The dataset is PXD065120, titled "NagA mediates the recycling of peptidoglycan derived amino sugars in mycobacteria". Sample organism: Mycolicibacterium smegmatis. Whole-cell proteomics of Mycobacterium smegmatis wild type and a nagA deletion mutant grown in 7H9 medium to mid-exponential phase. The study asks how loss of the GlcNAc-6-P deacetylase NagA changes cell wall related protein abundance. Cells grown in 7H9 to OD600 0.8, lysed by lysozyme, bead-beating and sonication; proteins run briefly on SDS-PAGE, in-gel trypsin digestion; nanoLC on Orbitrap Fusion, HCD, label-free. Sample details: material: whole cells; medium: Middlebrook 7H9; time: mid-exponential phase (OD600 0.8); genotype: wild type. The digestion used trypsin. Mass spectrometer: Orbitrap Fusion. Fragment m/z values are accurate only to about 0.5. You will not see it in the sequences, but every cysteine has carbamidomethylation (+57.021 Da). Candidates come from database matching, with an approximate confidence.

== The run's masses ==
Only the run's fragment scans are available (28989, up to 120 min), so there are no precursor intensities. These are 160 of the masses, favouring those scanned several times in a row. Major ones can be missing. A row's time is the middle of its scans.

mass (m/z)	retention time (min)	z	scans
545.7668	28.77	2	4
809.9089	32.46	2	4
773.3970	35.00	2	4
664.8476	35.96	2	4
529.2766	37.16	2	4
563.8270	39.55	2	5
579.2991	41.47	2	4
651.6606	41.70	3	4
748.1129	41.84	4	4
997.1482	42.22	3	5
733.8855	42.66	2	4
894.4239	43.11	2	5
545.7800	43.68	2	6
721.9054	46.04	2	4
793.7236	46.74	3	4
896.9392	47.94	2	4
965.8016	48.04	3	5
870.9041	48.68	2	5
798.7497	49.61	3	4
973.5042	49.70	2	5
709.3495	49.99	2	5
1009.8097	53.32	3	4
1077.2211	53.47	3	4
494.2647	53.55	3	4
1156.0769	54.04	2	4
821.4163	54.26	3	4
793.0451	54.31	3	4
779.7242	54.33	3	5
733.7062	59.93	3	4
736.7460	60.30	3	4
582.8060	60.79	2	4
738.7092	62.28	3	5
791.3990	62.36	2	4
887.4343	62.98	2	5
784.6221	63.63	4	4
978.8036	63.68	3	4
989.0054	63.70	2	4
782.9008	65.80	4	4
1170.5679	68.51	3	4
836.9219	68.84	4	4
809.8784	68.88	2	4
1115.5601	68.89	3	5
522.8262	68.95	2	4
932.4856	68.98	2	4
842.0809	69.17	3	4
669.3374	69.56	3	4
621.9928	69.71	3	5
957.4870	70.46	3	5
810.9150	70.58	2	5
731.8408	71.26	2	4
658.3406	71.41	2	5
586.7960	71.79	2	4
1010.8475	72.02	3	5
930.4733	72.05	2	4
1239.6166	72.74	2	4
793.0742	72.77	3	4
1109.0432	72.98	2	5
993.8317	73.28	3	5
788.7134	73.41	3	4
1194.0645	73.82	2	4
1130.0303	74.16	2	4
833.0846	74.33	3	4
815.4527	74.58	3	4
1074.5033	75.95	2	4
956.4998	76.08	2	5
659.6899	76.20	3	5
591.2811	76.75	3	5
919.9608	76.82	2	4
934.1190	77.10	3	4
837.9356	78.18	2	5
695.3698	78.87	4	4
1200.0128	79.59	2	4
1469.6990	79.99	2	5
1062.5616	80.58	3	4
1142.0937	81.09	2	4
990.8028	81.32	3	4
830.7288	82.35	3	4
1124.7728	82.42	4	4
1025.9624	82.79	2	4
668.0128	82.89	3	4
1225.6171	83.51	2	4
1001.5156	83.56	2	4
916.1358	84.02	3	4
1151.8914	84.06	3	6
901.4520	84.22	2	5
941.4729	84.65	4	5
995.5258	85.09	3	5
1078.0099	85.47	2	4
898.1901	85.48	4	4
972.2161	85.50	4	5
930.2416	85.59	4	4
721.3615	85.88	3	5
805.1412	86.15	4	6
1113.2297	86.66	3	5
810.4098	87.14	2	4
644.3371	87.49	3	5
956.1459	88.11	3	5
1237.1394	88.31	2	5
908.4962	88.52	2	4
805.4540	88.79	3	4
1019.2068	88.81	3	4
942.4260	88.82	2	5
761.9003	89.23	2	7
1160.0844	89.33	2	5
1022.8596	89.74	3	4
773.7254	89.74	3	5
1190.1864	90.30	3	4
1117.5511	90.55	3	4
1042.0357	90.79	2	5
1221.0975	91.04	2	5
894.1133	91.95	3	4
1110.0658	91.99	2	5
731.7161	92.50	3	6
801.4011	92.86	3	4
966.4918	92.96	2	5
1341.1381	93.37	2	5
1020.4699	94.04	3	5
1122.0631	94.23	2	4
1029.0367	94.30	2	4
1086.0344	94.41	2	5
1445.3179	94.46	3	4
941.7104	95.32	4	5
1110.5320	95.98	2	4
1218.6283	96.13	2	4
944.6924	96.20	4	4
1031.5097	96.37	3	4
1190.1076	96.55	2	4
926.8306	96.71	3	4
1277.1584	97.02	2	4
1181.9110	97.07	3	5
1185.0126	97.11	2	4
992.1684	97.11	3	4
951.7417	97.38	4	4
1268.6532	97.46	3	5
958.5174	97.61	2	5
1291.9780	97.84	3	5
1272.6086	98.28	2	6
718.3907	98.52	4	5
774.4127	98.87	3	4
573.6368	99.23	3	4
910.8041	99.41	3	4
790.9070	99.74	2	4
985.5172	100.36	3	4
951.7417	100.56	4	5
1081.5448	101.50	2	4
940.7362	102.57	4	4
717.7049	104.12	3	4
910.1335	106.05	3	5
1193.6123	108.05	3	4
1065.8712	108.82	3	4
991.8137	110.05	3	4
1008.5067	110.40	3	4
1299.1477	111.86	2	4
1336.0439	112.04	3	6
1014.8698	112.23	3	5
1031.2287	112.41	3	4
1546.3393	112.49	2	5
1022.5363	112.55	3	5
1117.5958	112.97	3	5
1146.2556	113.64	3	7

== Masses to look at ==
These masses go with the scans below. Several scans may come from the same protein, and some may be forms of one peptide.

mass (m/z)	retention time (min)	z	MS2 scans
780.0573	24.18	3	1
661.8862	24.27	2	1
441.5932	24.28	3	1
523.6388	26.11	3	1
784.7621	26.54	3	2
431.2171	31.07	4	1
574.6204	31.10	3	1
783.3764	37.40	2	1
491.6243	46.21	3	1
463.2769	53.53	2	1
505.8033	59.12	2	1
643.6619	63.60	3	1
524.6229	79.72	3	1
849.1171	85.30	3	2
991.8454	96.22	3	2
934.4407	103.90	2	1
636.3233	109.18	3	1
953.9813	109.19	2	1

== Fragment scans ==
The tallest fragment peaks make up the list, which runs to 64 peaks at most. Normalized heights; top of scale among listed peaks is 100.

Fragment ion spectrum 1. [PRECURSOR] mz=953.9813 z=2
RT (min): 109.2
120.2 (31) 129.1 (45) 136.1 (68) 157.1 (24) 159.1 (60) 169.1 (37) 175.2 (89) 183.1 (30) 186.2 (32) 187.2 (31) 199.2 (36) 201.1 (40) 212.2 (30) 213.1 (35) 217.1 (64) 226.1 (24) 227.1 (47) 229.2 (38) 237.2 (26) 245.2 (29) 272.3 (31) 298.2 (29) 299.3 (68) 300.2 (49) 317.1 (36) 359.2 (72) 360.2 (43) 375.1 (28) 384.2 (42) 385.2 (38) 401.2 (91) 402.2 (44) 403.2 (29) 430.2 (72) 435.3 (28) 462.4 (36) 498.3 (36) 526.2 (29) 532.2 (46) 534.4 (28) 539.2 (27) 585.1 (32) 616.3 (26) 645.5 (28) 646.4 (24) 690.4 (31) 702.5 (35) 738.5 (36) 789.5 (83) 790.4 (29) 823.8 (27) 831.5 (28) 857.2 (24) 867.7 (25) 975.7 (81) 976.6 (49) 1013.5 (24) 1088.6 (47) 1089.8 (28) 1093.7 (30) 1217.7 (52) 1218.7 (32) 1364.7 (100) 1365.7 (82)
What it could be:
1) IMNAIFELWSGIMPER, probability 0.99
Assigned peaks: y1 (175.2), y3 (401.2), y4 (532.2), y5 (645.5), y6 (702.5), y7 (789.5), y8 (975.7), y9 (1088.6), y10 (1217.7), y11 (1364.7), b2 (245.2), b3 (359.2), b4 (430.2), b6 (690.4), y1-H2O (157.1), b2-H2O (227.1), b5-NH3 (526.2), a2 (217.1), immonium F (120.2), immonium W (159.1), y7+i (790.4), y8+i (976.6), y9+i (1089.8), y10+i (1218.7), y11+i (1365.7)

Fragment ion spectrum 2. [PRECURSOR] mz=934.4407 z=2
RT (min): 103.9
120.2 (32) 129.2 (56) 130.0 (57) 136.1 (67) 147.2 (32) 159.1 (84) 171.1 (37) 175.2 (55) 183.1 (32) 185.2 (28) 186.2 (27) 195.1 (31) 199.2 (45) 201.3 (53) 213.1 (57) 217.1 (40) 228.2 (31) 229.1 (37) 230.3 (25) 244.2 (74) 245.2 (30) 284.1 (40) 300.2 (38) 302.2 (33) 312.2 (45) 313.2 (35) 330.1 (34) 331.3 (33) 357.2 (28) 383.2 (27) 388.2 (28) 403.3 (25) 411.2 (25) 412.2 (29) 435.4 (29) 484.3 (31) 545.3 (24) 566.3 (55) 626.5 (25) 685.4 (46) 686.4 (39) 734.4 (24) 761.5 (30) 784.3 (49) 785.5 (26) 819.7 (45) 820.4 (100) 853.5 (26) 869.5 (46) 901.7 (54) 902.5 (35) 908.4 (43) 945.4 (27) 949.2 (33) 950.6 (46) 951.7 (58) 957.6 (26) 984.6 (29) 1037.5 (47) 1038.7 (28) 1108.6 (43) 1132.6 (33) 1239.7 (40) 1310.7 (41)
What it could be:
1) ETVVEAMAEVQDYVER, probability 0.99
Assigned peaks: y1 (175.2), y3 (403.3), y4 (566.3), y7 (908.4), y8 (1037.5), y9 (1108.6), y10 (1239.7), y11 (1310.7), y14(2+) (819.7), b3 (330.1), b2-H2O (213.1), b3-H2O (312.2), b4-H2O (411.2), b4-NH3 (412.2), a3 (302.2), immonium Y (136.1), y8+i (1038.7)

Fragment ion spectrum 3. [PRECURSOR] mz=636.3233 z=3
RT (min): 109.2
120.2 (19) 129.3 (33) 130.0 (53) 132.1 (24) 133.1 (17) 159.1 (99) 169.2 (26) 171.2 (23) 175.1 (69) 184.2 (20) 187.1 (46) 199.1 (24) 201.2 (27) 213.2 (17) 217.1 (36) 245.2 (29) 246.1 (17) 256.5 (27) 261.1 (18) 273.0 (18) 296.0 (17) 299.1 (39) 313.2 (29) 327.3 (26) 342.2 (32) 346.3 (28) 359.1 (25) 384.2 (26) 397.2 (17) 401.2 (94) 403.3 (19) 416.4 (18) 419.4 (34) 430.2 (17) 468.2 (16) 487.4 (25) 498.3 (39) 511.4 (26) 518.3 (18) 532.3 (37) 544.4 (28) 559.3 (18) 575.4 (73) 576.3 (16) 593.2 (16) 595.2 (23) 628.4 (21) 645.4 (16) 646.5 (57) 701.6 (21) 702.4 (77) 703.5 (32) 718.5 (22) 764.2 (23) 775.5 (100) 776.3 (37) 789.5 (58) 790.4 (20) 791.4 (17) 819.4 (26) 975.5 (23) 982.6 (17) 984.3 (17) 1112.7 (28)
Same neutral mass as scan 1, at another charge and at about the same time. Shared peaks include scan 1's b4, y1, y3, y4, y5, y6, y7 and y8.
What it could be:
1) IMNAIFELWSGIMPER, probability 0.99
Assigned peaks: y1 (175.1), y3 (401.2), y3(2+) (201.2), y4 (532.3), y5 (645.4), y6 (702.4), y7 (789.5), y8 (975.5), b2 (245.2), b4 (430.2), b7 (819.4), y3-NH3 (384.2), y5-NH3 (628.4), b3-NH3 (342.2), a2 (217.1), immonium F (120.2), immonium W (159.1), y6+i (703.5), y7+i (790.4)

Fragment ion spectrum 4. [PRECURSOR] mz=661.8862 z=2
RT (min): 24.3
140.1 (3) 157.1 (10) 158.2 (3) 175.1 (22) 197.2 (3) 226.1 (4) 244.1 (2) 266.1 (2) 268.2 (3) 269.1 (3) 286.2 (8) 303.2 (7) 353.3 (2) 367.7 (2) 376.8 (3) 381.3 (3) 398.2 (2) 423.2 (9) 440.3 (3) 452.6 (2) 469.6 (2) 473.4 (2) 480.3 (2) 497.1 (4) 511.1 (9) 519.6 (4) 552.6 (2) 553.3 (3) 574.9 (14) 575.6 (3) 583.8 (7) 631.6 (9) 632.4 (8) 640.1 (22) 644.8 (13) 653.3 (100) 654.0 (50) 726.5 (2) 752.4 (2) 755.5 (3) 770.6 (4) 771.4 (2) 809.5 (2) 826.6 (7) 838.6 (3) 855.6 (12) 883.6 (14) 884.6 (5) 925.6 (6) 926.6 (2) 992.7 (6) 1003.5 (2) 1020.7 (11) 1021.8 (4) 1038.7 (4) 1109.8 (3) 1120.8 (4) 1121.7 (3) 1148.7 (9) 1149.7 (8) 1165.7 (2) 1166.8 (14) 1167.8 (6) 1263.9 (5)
What it could be:
1) RGALVATTLHQR, probability 0.99
Assigned peaks: y1 (175.1), y2 (303.2), y3 (440.3), y4 (553.3), y6 (755.5), y7 (826.6), y8 (925.6), y9 (1038.7), y10 (1109.8), y11 (1166.8), b4 (398.2), b8 (770.6), b9 (883.6), b10 (1020.7), b11 (1148.7), y1-H2O (157.1), y2-NH3 (286.2), y3-NH3 (423.2), y7-NH3 (809.5), b2-NH3 (197.2), b3-NH3 (268.2), b4-NH3 (381.3), b5-NH3 (480.3), b8-H2O (752.4), b10-NH3 (1003.5), a9 (855.6), a10 (992.7), a11 (1120.8), b10(2+) or y9-H2O(2+) (511.1), b11(2+) or y11-H2O(2+) (574.9), prec-H2O(2+) (653.3), b8+i (771.4), b9+i (884.6), y8+i (926.6), b10+i (1021.8), y11+i (1167.8)

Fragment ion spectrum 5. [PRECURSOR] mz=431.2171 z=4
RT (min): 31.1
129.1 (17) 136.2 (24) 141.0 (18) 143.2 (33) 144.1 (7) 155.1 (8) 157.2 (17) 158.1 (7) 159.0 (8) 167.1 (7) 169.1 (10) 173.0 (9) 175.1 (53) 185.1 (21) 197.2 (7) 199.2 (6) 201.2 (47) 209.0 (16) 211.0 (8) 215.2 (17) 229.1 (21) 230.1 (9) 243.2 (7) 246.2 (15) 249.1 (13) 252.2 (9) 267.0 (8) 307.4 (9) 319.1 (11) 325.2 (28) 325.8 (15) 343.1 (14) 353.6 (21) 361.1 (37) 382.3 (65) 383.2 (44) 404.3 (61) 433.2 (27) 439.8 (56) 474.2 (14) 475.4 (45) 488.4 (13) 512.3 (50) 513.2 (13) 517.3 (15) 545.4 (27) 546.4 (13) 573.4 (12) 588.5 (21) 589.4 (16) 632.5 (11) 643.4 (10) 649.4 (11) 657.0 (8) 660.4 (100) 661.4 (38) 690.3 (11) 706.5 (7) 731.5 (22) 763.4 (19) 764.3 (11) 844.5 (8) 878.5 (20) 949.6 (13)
What it could be:
1) RGFALDLADGGHEHAR, probability 0.99
Assigned peaks: y1 (175.1), y2 (246.2), y3 (383.2), y4 (512.3), y5 (649.4), y5(2+) (325.2), y6 (706.5), y6(2+) (353.6), y7 (763.4), y7(2+) (382.3), y8 (878.5), y8(2+) (439.8), y9(2+) (475.4), b3 (361.1), b5 (545.4), b6 (660.4), b8 (844.5), b2-NH3 (197.2), a1 (129.1), b12(3+) or a4 (404.3), y4+i (513.2), b6+i (661.4), y7+i (764.3)

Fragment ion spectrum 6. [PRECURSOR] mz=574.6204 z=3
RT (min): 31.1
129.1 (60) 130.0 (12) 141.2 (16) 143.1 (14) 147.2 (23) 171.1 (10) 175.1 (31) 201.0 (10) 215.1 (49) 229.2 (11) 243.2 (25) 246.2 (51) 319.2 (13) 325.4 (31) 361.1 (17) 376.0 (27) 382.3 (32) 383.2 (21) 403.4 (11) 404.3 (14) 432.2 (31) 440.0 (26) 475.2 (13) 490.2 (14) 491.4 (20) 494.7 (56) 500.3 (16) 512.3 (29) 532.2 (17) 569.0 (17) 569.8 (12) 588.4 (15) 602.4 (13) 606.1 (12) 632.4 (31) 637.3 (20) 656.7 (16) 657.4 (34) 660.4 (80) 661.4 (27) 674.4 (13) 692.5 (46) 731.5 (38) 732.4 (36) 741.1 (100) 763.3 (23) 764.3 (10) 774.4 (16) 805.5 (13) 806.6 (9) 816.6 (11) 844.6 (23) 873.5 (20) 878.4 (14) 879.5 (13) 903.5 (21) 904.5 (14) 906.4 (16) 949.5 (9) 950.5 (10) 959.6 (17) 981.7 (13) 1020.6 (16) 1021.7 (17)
The same neutral mass as scan 5, in a different charge state and at about the same time. Recurring here: that scan's y3, y4, y5(2+), y7, y7(2+), y8, y8(2+) and y9(2+).
What it could be:
1) RGFALDLADGGHEHAR, probability 0.99
Assigned peaks: y1 (175.1), y2 (246.2), y3 (383.2), y4 (512.3), y5(2+) (325.4), y7 (763.3), y7(2+) (382.3), y8 (878.4), y8(2+) (440.0), y9 (949.5), y9(2+) (475.2), b4 (432.2), b6 (660.4), b8 (844.6), b9 (959.6), b12(2+) (606.1), y2-NH3 (229.2), a1 (129.1), a4 or b12(3+) (404.3), a6 or y5-NH3 (632.4), b15(2+) or y15-H2O(2+) (774.4), b6+i (661.4), y7+i (764.3)

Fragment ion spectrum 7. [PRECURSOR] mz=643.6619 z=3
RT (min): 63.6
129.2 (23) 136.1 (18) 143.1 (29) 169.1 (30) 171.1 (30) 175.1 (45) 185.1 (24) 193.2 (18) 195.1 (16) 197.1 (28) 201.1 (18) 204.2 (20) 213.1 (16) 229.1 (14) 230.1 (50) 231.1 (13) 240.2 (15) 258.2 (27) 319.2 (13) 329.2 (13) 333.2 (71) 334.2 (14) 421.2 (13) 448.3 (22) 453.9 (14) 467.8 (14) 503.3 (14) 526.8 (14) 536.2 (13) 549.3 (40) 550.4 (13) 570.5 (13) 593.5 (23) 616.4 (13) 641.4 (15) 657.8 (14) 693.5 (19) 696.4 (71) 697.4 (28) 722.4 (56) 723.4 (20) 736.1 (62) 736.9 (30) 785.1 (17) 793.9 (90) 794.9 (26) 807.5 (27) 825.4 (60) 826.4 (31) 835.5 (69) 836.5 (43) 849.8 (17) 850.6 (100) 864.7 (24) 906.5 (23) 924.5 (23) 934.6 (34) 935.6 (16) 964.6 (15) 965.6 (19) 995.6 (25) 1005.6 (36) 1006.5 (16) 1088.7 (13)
What it could be:
1) LVAHDGELVAVEFTDGTR, probability 0.99
Assigned peaks: y1 (175.1), y3 (333.2), y4 (448.3), y5 (549.3), y6 (696.4), y7 (825.4), y8 (924.5), y9 (995.6), b2 (213.1), b4 (421.2), b5 (536.2), b6 (593.5), b7 (722.4), b8 (835.5), b9 (934.6), b9(2+) (467.8), b10 (1005.6), b10(2+) (503.3), y8-H2O (906.5), a8 or y7-H2O (807.5), y5+i (550.4), b7+i (723.4), y7+i (826.4), b8+i (836.5), b9+i (935.6), b10+i (1006.5)

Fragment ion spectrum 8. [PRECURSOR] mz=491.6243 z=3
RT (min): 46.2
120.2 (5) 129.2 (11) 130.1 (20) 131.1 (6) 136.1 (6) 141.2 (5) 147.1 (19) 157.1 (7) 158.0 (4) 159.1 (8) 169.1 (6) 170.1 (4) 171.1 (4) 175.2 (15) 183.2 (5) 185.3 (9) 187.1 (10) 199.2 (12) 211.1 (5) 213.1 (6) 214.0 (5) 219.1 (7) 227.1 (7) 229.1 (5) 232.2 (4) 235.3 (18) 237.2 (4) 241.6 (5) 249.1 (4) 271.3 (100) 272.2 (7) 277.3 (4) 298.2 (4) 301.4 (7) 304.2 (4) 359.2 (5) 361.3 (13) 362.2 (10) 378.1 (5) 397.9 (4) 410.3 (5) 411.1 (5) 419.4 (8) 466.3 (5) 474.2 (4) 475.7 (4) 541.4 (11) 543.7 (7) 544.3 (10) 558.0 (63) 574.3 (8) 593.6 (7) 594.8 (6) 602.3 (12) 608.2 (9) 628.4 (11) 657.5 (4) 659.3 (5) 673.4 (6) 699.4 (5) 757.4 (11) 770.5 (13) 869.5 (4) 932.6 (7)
What it could be:
1) RRLDPVTFEVLK, probability 0.99
Assigned peaks: y1 (147.1), y3 (359.2), y8 (932.6), b4 (541.4), b4(2+) (271.3), b9(2+) (558.0), y1-NH3 (130.1), a1 or y1-H2O (129.2), immonium F (120.2)

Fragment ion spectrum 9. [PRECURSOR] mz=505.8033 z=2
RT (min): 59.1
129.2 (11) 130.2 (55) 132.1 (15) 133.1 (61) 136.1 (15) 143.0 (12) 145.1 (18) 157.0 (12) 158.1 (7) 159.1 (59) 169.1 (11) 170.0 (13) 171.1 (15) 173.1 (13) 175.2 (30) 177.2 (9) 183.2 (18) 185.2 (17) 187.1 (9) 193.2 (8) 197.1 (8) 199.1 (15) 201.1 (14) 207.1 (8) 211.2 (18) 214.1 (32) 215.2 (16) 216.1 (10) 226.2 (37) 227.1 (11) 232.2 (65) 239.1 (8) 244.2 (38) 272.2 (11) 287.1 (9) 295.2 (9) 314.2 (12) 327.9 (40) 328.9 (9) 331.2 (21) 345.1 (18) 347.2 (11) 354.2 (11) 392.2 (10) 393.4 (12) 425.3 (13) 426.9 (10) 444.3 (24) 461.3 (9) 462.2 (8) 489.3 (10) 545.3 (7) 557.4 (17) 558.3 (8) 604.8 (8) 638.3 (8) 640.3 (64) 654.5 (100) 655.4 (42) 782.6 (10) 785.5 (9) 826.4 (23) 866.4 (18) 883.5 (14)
What it could be:
1) ENLPLIVGR, probability 0.99
Assigned peaks: y1 (175.2), y2 (232.2), y3 (331.2), y4 (444.3), y5 (557.4), y6 (654.5), y6(2+) (327.9), b2 (244.2), y2-H2O (214.1), y3-NH3 (314.2), b2-H2O (226.2), y5+i (558.3), y6+i (655.4)

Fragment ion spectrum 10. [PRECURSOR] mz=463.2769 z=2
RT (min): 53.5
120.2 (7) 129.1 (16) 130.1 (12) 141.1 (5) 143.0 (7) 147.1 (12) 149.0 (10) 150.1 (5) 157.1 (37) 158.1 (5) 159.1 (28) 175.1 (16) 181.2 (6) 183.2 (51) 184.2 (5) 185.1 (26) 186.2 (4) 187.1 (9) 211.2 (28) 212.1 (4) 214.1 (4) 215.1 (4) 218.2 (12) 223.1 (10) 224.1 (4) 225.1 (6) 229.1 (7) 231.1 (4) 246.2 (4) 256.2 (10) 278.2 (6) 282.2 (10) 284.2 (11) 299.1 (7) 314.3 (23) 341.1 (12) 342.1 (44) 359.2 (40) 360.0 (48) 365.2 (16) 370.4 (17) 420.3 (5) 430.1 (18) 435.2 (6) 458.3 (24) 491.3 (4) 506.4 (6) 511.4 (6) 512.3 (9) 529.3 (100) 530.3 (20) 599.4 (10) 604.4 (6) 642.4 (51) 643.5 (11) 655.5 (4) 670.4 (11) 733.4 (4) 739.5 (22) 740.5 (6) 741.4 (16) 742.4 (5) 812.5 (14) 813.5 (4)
What it could be:
1) DAPLAVIAR, probability 0.99
Assigned peaks: y1 (175.1), y2 (246.2), y3 (359.2), y4 (458.3), y5 (529.3), y6 (642.4), y7 (739.5), y7(2+) (370.4), b2 (187.1), b3 (284.2), y1-H2O (157.1), y2-NH3 (229.1), y5-H2O (511.4), y5-NH3 (512.3), b8-H2O (733.4), a2 (159.1), a3 (256.2), y5+i (530.3), y6+i (643.5), y7+i (740.5)

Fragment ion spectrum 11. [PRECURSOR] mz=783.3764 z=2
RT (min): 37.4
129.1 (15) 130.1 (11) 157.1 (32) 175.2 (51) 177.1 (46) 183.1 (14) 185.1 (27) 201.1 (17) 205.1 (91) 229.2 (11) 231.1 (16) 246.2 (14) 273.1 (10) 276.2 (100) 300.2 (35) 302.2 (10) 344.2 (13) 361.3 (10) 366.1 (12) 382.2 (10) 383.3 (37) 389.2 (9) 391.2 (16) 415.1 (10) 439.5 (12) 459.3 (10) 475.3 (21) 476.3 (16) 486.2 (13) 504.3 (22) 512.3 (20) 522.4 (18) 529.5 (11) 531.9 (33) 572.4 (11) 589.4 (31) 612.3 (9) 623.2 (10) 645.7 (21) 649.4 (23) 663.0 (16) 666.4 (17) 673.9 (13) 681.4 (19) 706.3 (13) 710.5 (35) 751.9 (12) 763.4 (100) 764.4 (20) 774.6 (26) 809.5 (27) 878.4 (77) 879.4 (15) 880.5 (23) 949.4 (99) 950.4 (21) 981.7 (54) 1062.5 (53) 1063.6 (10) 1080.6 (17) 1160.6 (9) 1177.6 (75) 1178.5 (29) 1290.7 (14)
Relative to scan 5, this peptide measures about 156.10 Da lighter. Recurring here: scan 5's y3, y4, y5, y6, y7, y7(2+), y8 and y9(2+). Moved by the same mass: that scan's b3 to 205.1 (b2 here), b5 to 389.2 (b4 here), b6 to 504.3 (b5 here).
What it could be:
1) GFALDLADGGHEHAR, probability 0.99
Assigned peaks: y1 (175.2), y2 (246.2), y3 (383.3), y4 (512.3), y5 (649.4), y6 (706.3), y7 (763.4), y7(2+) (382.2), y8 (878.4), y9 (949.4), y9(2+) (475.3), y10 (1062.5), y10(2+) (531.9), y11 (1177.6), y12 (1290.7), y13(2+) (681.4), b2 (205.1), b3 (276.2), b4 (389.2), b5 (504.3), y1-H2O (157.1), y2-NH3 (229.2), y11-NH3 (1160.6), b5-H2O (486.2), a2 (177.1), a4 (361.3), y11(2+) or a6 (589.4), prec-H2O(2+) (774.6), y7+i (764.4), y8+i (879.4), y9+i (950.4), y10+i (1063.6), y11+i (1178.5)

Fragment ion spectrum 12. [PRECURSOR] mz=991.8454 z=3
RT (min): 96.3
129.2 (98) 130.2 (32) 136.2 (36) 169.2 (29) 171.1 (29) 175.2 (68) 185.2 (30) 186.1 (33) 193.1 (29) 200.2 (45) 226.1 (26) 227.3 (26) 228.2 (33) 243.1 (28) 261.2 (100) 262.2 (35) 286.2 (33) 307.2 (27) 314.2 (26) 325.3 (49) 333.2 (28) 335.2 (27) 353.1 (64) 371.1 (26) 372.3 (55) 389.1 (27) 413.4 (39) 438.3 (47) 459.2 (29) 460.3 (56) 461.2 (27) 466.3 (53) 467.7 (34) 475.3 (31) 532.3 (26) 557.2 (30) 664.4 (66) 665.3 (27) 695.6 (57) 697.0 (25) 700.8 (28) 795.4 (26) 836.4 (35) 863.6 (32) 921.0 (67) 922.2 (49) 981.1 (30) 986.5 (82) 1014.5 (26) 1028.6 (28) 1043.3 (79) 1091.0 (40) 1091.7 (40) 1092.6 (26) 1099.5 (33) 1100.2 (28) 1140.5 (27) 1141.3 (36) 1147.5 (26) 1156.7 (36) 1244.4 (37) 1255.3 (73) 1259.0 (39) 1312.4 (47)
What it could be:
1) GGTHLNDVSFIRPIFADNELIGFAQNK, probability 0.99
Assigned peaks: y2 (261.2), y3 (389.1), y4 (460.3), y6 (664.4), y19(2+) (1091.0), y20(2+) (1140.5), b4 (353.1), b5 (466.3), b10 (1028.6), b16(2+) (863.6), b17(2+) (921.0), b20(2+) (1099.5), y1-H2O (129.2), y2-H2O (243.1), b4-H2O (335.2), y6+i (665.3)

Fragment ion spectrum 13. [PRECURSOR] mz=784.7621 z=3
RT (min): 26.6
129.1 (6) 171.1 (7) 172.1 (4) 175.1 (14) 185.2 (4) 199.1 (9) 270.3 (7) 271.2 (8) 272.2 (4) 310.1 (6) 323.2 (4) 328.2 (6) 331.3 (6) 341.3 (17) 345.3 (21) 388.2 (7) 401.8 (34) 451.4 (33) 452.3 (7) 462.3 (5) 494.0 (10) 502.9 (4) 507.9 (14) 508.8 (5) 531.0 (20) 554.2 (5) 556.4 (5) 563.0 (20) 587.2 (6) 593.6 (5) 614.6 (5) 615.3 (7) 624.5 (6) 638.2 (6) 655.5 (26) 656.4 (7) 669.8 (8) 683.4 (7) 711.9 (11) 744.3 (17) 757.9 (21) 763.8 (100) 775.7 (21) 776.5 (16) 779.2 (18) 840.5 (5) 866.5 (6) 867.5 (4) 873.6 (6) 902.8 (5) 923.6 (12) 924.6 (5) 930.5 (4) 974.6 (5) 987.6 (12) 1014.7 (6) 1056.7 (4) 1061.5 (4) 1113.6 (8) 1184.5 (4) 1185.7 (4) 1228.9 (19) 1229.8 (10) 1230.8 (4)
What it could be:
1) AIRPGGHLVIVDHGKM(+15.99)PPNATR, probability 0.99
Assigned peaks: y1 (175.1), y6 (655.5), y6(2+) (328.2), y8 (930.5), y9 (987.6), y10(2+) (563.0), b2 (185.2), b3 (341.3), b3(2+) (171.1), b7(2+) (345.3), b9(2+) (451.4), b10 (1014.7), b10(2+) (507.9), b12 (1228.9), b13(2+) (683.4), b14(2+) (711.9), b3-H2O (323.2), b16-H2O(2+) (840.5), a9 (873.6), b8(2+) or y7(2+) (401.8), prec-H2O(3+) (779.2), y6+i (656.4), b12+i (1229.8)

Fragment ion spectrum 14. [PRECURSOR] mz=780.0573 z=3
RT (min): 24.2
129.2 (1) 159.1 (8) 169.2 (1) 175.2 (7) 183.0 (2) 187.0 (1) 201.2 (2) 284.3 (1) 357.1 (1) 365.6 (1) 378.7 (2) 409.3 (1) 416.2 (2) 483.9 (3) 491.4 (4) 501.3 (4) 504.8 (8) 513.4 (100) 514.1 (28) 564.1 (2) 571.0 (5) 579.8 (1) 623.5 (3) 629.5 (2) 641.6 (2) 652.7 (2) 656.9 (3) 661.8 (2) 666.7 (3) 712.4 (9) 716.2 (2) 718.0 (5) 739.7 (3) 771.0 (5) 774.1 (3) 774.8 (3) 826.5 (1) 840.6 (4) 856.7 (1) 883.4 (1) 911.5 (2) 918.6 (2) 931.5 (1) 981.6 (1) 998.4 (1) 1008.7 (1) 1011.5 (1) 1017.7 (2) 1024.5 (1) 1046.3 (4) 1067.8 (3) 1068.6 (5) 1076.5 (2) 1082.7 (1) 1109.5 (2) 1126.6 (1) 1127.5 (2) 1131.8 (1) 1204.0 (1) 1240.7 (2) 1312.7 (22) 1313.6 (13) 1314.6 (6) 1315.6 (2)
What it could be:
1) SVPGEREQGAGEDPATVRPTQR picked at isotope +1, probability 0.99
Assigned peaks: y1 (175.2), y4 (501.3), y9(2+) (513.4), y10(2+) (571.0), y17(3+) (623.5), y20(3+) (718.0), b11 (1068.6), b13 (1312.7), b13(2+) (656.9), y7-NH3 (840.6), y8-NH3 (911.5), a2 (159.1), prec-H2O(3+) (774.1), b13+i (1313.6)

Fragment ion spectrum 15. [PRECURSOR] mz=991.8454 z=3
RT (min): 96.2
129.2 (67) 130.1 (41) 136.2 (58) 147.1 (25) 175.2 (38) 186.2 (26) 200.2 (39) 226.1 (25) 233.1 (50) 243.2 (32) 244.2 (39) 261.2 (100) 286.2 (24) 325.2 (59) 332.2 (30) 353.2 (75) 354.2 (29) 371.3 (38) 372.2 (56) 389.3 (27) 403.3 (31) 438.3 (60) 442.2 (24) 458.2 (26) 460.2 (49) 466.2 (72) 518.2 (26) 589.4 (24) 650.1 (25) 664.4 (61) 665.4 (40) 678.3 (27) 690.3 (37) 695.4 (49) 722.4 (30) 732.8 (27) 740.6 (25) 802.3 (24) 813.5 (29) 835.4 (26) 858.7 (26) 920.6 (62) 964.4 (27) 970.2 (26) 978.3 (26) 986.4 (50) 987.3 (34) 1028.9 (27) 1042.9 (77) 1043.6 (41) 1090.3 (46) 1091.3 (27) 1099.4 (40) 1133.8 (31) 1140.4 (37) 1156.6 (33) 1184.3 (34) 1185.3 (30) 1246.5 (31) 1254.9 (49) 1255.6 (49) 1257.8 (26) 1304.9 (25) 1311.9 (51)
Same precursor as scan 12 and at about the same time. Shared peaks include scan 12's b4, b5, b20(2+), y2, y3, y4, y6 and y20(2+).
What it could be:
1) GGTHLNDVSFIRPIFADNELIGFAQNK, probability 0.99
Assigned peaks: y1 (147.1), y2 (261.2), y3 (389.3), y4 (460.2), y6 (664.4), y10 (1133.8), y20(2+) (1140.4), y22(2+) (1254.9), b4 (353.2), b5 (466.2), b18(2+) (978.3), b19(2+) (1042.9), b20(2+) (1099.4), b22(2+) (1184.3), b23(2+) (1257.8), y1-H2O (129.2), y2-H2O (243.2), y3-H2O (371.3), y4-H2O (442.2), y5-H2O (589.4), b7-NH3 (678.3), b7 or b19(3+) (695.4)

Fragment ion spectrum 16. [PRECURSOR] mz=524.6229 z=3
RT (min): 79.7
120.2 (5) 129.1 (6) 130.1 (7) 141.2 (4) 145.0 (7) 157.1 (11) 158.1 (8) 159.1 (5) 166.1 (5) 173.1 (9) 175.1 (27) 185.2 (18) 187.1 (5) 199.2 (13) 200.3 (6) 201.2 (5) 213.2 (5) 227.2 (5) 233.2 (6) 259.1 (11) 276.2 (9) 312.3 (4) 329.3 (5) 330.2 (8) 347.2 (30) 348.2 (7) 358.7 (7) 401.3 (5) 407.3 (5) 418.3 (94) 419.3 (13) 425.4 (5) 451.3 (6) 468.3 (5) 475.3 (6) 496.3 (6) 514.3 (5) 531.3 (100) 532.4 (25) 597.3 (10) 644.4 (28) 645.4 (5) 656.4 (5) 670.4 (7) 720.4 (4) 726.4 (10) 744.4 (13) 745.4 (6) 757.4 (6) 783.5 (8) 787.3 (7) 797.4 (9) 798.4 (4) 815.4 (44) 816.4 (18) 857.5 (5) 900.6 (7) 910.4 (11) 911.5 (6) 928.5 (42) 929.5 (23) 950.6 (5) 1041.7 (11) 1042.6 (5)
What it could be:
1) ATADHTFALILAATR, probability 0.99
Assigned peaks: y1 (175.1), y2 (276.2), y3 (347.2), y4 (418.3), y5 (531.3), y6 (644.4), y7 (757.4), b2 (173.1), b5 (496.3), b6 (597.3), b7 (744.4), b8 (815.4), b9 (928.5), b10 (1041.7), y1-H2O (157.1), y2-NH3 (259.1), y3-H2O (329.3), y3-NH3 (330.2), y4-NH3 (401.3), y5-NH3 (514.3), b7-H2O (726.4), b8-H2O (797.4), b9-H2O (910.4), immonium F (120.2), y4+i (419.3), y5+i (532.4), y6+i (645.4), b7+i (745.4), b8-H2O+i (798.4), b8+i (816.4), b9-H2O+i (911.5), b9+i (929.5), b10+i (1042.6)

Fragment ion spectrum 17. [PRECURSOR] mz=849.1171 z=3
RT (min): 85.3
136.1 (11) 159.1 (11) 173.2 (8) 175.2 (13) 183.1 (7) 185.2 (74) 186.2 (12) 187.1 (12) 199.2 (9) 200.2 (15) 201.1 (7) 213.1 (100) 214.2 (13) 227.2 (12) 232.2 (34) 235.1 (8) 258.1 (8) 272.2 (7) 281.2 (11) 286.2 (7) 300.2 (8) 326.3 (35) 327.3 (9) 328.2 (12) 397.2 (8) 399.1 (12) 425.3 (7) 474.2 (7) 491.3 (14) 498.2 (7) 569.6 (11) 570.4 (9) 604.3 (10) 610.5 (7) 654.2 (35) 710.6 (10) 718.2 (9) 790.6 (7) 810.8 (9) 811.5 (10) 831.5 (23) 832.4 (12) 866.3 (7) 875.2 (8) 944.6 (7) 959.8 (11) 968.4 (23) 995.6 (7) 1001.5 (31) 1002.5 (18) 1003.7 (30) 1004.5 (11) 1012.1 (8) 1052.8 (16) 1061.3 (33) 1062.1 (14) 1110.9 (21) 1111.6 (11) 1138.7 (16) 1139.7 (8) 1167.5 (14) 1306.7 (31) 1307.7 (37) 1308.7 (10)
What it could be:
1) VLLVDAGEQSNLPAHGIGGLLGSDGR, probability 0.99
Assigned peaks: y1 (175.2), y2 (232.2), y5 (491.3), y6 (604.3), y9 (831.5), y10 (944.6), y11 (1001.5), y12 (1138.7), y14 (1306.7), y14(2+) (654.2), y15(2+) (710.6), y18(2+) (875.2), y20(2+) (968.4), y21(2+) (1003.7), y22(2+) (1061.3), y23(2+) (1110.9), y24(2+) (1167.5), b2 (213.1), b3 (326.3), b4 (425.3), b10-NH3 (995.6), a2 (185.2), y9+i (832.4), y11+i (1002.5), y12+i (1139.7)

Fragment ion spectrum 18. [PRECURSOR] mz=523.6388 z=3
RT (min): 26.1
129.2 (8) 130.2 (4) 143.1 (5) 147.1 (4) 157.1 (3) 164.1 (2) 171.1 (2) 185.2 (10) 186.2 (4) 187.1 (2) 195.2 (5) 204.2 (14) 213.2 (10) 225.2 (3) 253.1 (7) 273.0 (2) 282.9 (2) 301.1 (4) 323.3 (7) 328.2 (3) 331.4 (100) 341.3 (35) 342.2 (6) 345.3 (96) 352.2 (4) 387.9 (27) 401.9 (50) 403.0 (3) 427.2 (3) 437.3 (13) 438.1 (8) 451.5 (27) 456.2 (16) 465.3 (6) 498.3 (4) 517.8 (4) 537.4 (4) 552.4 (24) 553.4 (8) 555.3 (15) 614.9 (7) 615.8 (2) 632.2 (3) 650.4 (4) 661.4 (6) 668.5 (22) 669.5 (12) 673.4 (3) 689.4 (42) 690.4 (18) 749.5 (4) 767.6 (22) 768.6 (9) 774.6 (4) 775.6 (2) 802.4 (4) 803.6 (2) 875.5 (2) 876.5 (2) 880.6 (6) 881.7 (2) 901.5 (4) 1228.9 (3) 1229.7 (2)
Against scan 13, this peptide measures about 783.37 Da lighter. Shared peaks include that scan's b2, b7(2+) and b9(2+). Moved by the same mass: that scan's y8 to 147.1 (y1 here), y9 to 204.2 (y2 here).
What it could be:
1) AIRPGGHLVIVDHGK, probability 0.99
Assigned peaks: y1 (147.1), y2 (204.2), y4 (456.2), y5 (555.3), y6 (668.5), y7 (767.6), y8 (880.6), b2 (185.2), b6 (552.4), b7 (689.4), b7(2+) (345.3), b8 (802.4), b8(2+) (401.9), b9 (901.5), b9(2+) (451.5), y1-H2O (129.2), y5-H2O (537.4), y6-H2O (650.4), a2 (157.1), y3 or b3 (341.3), b6+i (553.4), y6+i (669.5), b7+i (690.4), y7+i (768.6), y8+i (881.7)

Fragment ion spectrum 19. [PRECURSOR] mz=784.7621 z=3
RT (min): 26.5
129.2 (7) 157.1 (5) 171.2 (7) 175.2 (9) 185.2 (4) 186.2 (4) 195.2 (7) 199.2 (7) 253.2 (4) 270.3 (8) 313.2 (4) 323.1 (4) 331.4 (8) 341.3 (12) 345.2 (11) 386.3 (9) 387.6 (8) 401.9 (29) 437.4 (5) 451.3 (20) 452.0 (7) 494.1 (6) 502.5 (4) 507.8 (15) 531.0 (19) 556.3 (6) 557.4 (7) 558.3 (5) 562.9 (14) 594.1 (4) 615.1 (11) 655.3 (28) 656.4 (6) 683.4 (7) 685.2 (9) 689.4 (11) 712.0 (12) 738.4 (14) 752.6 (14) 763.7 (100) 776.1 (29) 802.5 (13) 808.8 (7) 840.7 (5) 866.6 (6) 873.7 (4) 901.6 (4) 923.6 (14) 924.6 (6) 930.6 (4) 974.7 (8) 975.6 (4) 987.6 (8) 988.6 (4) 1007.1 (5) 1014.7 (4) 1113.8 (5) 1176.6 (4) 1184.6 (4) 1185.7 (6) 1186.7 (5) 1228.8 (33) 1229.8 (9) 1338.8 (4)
The same precursor as scan 13 and at about the same time. Shared peaks include scan 13's b12, b13(2+), b14(2+), y1, y6, y8, y9 and y10(2+).
What it could be:
1) AIRPGGHLVIVDHGKM(+15.99)PPNATR, probability 0.99
Assigned peaks: y1 (175.2), y6 (655.3), y8 (930.6), y9 (987.6), y10(2+) (562.9), y12 (1338.8), b2 (185.2), b3 (341.3), b3(2+) (171.2), b7 (689.4), b7(2+) (345.2), b9 (901.6), b9(2+) (451.3), b10 (1014.7), b10(2+) (507.8), b11 (1113.8), b11(2+) (557.4), b12 (1228.8), b12(2+) (615.1), b13(2+) (683.4), b14(2+) (712.0), b16-H2O(2+) (840.7), b8(2+) or y7(2+) (401.9), y14(2+) or b15(2+) (776.1), b8 or y7 (802.5), y6+i (656.4), y9+i (988.6), b12+i (1229.8)

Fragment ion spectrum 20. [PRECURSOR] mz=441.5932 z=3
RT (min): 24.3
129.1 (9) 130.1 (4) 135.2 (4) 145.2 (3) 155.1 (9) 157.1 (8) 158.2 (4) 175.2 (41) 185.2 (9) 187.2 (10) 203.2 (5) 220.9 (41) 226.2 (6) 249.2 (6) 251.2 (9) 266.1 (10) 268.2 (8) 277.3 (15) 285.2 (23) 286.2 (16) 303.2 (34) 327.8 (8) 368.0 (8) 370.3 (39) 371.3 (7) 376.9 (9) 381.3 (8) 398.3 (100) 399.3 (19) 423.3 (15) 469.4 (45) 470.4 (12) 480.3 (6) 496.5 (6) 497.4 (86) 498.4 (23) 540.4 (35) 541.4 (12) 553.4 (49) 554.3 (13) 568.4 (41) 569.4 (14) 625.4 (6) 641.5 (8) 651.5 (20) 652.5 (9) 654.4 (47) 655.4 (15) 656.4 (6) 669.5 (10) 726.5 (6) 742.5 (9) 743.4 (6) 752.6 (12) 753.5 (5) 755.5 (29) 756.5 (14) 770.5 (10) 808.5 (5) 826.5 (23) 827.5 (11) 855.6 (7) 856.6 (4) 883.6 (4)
The same neutral mass as scan 4, at another charge and at about the same time. The peaks in common include scan 4's b4, b8, b9, y1, y2, y4, y6 and y7.
What it could be:
1) RGALVATTLHQR, probability 0.99
Assigned peaks: y1 (175.2), y2 (303.2), y3(2+) (220.9), y4 (553.4), y4(2+) (277.3), y5 (654.4), y5(2+) (327.8), y6 (755.5), y7 (826.5), b4 (398.3), b5 (497.4), b5(2+) (249.2), b6 (568.4), b7 (669.5), b8 (770.5), b9 (883.6), y1-H2O (157.1), y3-NH3 (423.3), y7-H2O (808.5), b3-NH3 (268.2), b4-NH3 (381.3), b5-NH3 (480.3), b7-H2O (651.5), b8-H2O(2+) (376.9), a1 (129.1), a5 (469.4), b3 or y2-H2O (285.2), b4+i (399.3), b5+i (498.4), y4+i (554.3), b6+i (569.4), b7-H2O+i (652.5), y5+i (655.4), y6+i (756.5), y7+i (827.5)

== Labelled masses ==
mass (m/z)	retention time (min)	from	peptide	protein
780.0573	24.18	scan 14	SVPGEREQGAGEDPATVRPTQR picked at isotope +1	ppm1
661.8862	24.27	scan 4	RGALVATTLHQR	Methyltransferase type 11 (I7GD84)
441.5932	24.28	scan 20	RGALVATTLHQR	Methyltransferase type 11 (I7GD84)
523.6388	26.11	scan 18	AIRPGGHLVIVDHGK	Methyltransferase type 11 (I7GD84)
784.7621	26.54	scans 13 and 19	AIRPGGHLVIVDHGKM(+15.99)PPNATR	Methyltransferase type 11 (I7GD84)
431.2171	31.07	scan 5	RGFALDLADGGHEHAR	Methyltransferase type 11 (I7GD84)
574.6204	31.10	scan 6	RGFALDLADGGHEHAR	Methyltransferase type 11 (I7GD84)
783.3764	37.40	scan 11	GFALDLADGGHEHAR	Methyltransferase type 11 (I7GD84)
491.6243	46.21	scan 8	RRLDPVTFEVLK	N-methylhydantoinase (I7GB01)
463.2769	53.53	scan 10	DAPLAVIAR	Methyltransferase type 11 (I7GD84)
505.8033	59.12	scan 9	ENLPLIVGR	ppm1
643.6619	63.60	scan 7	LVAHDGELVAVEFTDGTR	Methyltransferase type 11 (I7GD84)
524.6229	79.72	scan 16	ATADHTFALILAATR	D-isomer specific 2-hydroxyacid dehydrogenase NAD-binding protein (I7G083)
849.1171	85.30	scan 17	VLLVDAGEQSNLPAHGIGGLLGSDGR	Methyltransferase type 11 (I7GD84)
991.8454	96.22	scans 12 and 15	GGTHLNDVSFIRPIFADNELIGFAQNK	N-methylhydantoinase (I7GB01)
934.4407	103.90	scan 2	ETVVEAMAEVQDYVER	N-methylhydantoinase (I7GB01)
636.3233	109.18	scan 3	IMNAIFELWSGIMPER	N-methylhydantoinase (I7GB01)
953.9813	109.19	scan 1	IMNAIFELWSGIMPER	N-methylhydantoinase (I7GB01)

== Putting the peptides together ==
- Scans 1, 2, 3, 8, 12 and 15: 4 peptides of N-methylhydantoinase (MSMEI_3878, I7GB01). These scans cover residues 9-20, 103-129, 214-229 and 350-365 of its 656 residues.
- Scans 4, 5, 6, 7, 10, 11, 13, 17, 18, 19 and 20: 8 peptides of Methyltransferase type 11 (MSMEI_4202, I7GD84). These scans cover residues 31-56, 87-102, 141-149, 200-217, 221-232 and 440-461 of its 518 residues.
- Scans 9 and 14: 2 peptides of Polyprenol monophosphomannose synthase (ppm1, A0QZ12). These scans cover residues 2-23 and 35-43 of its 265 residues.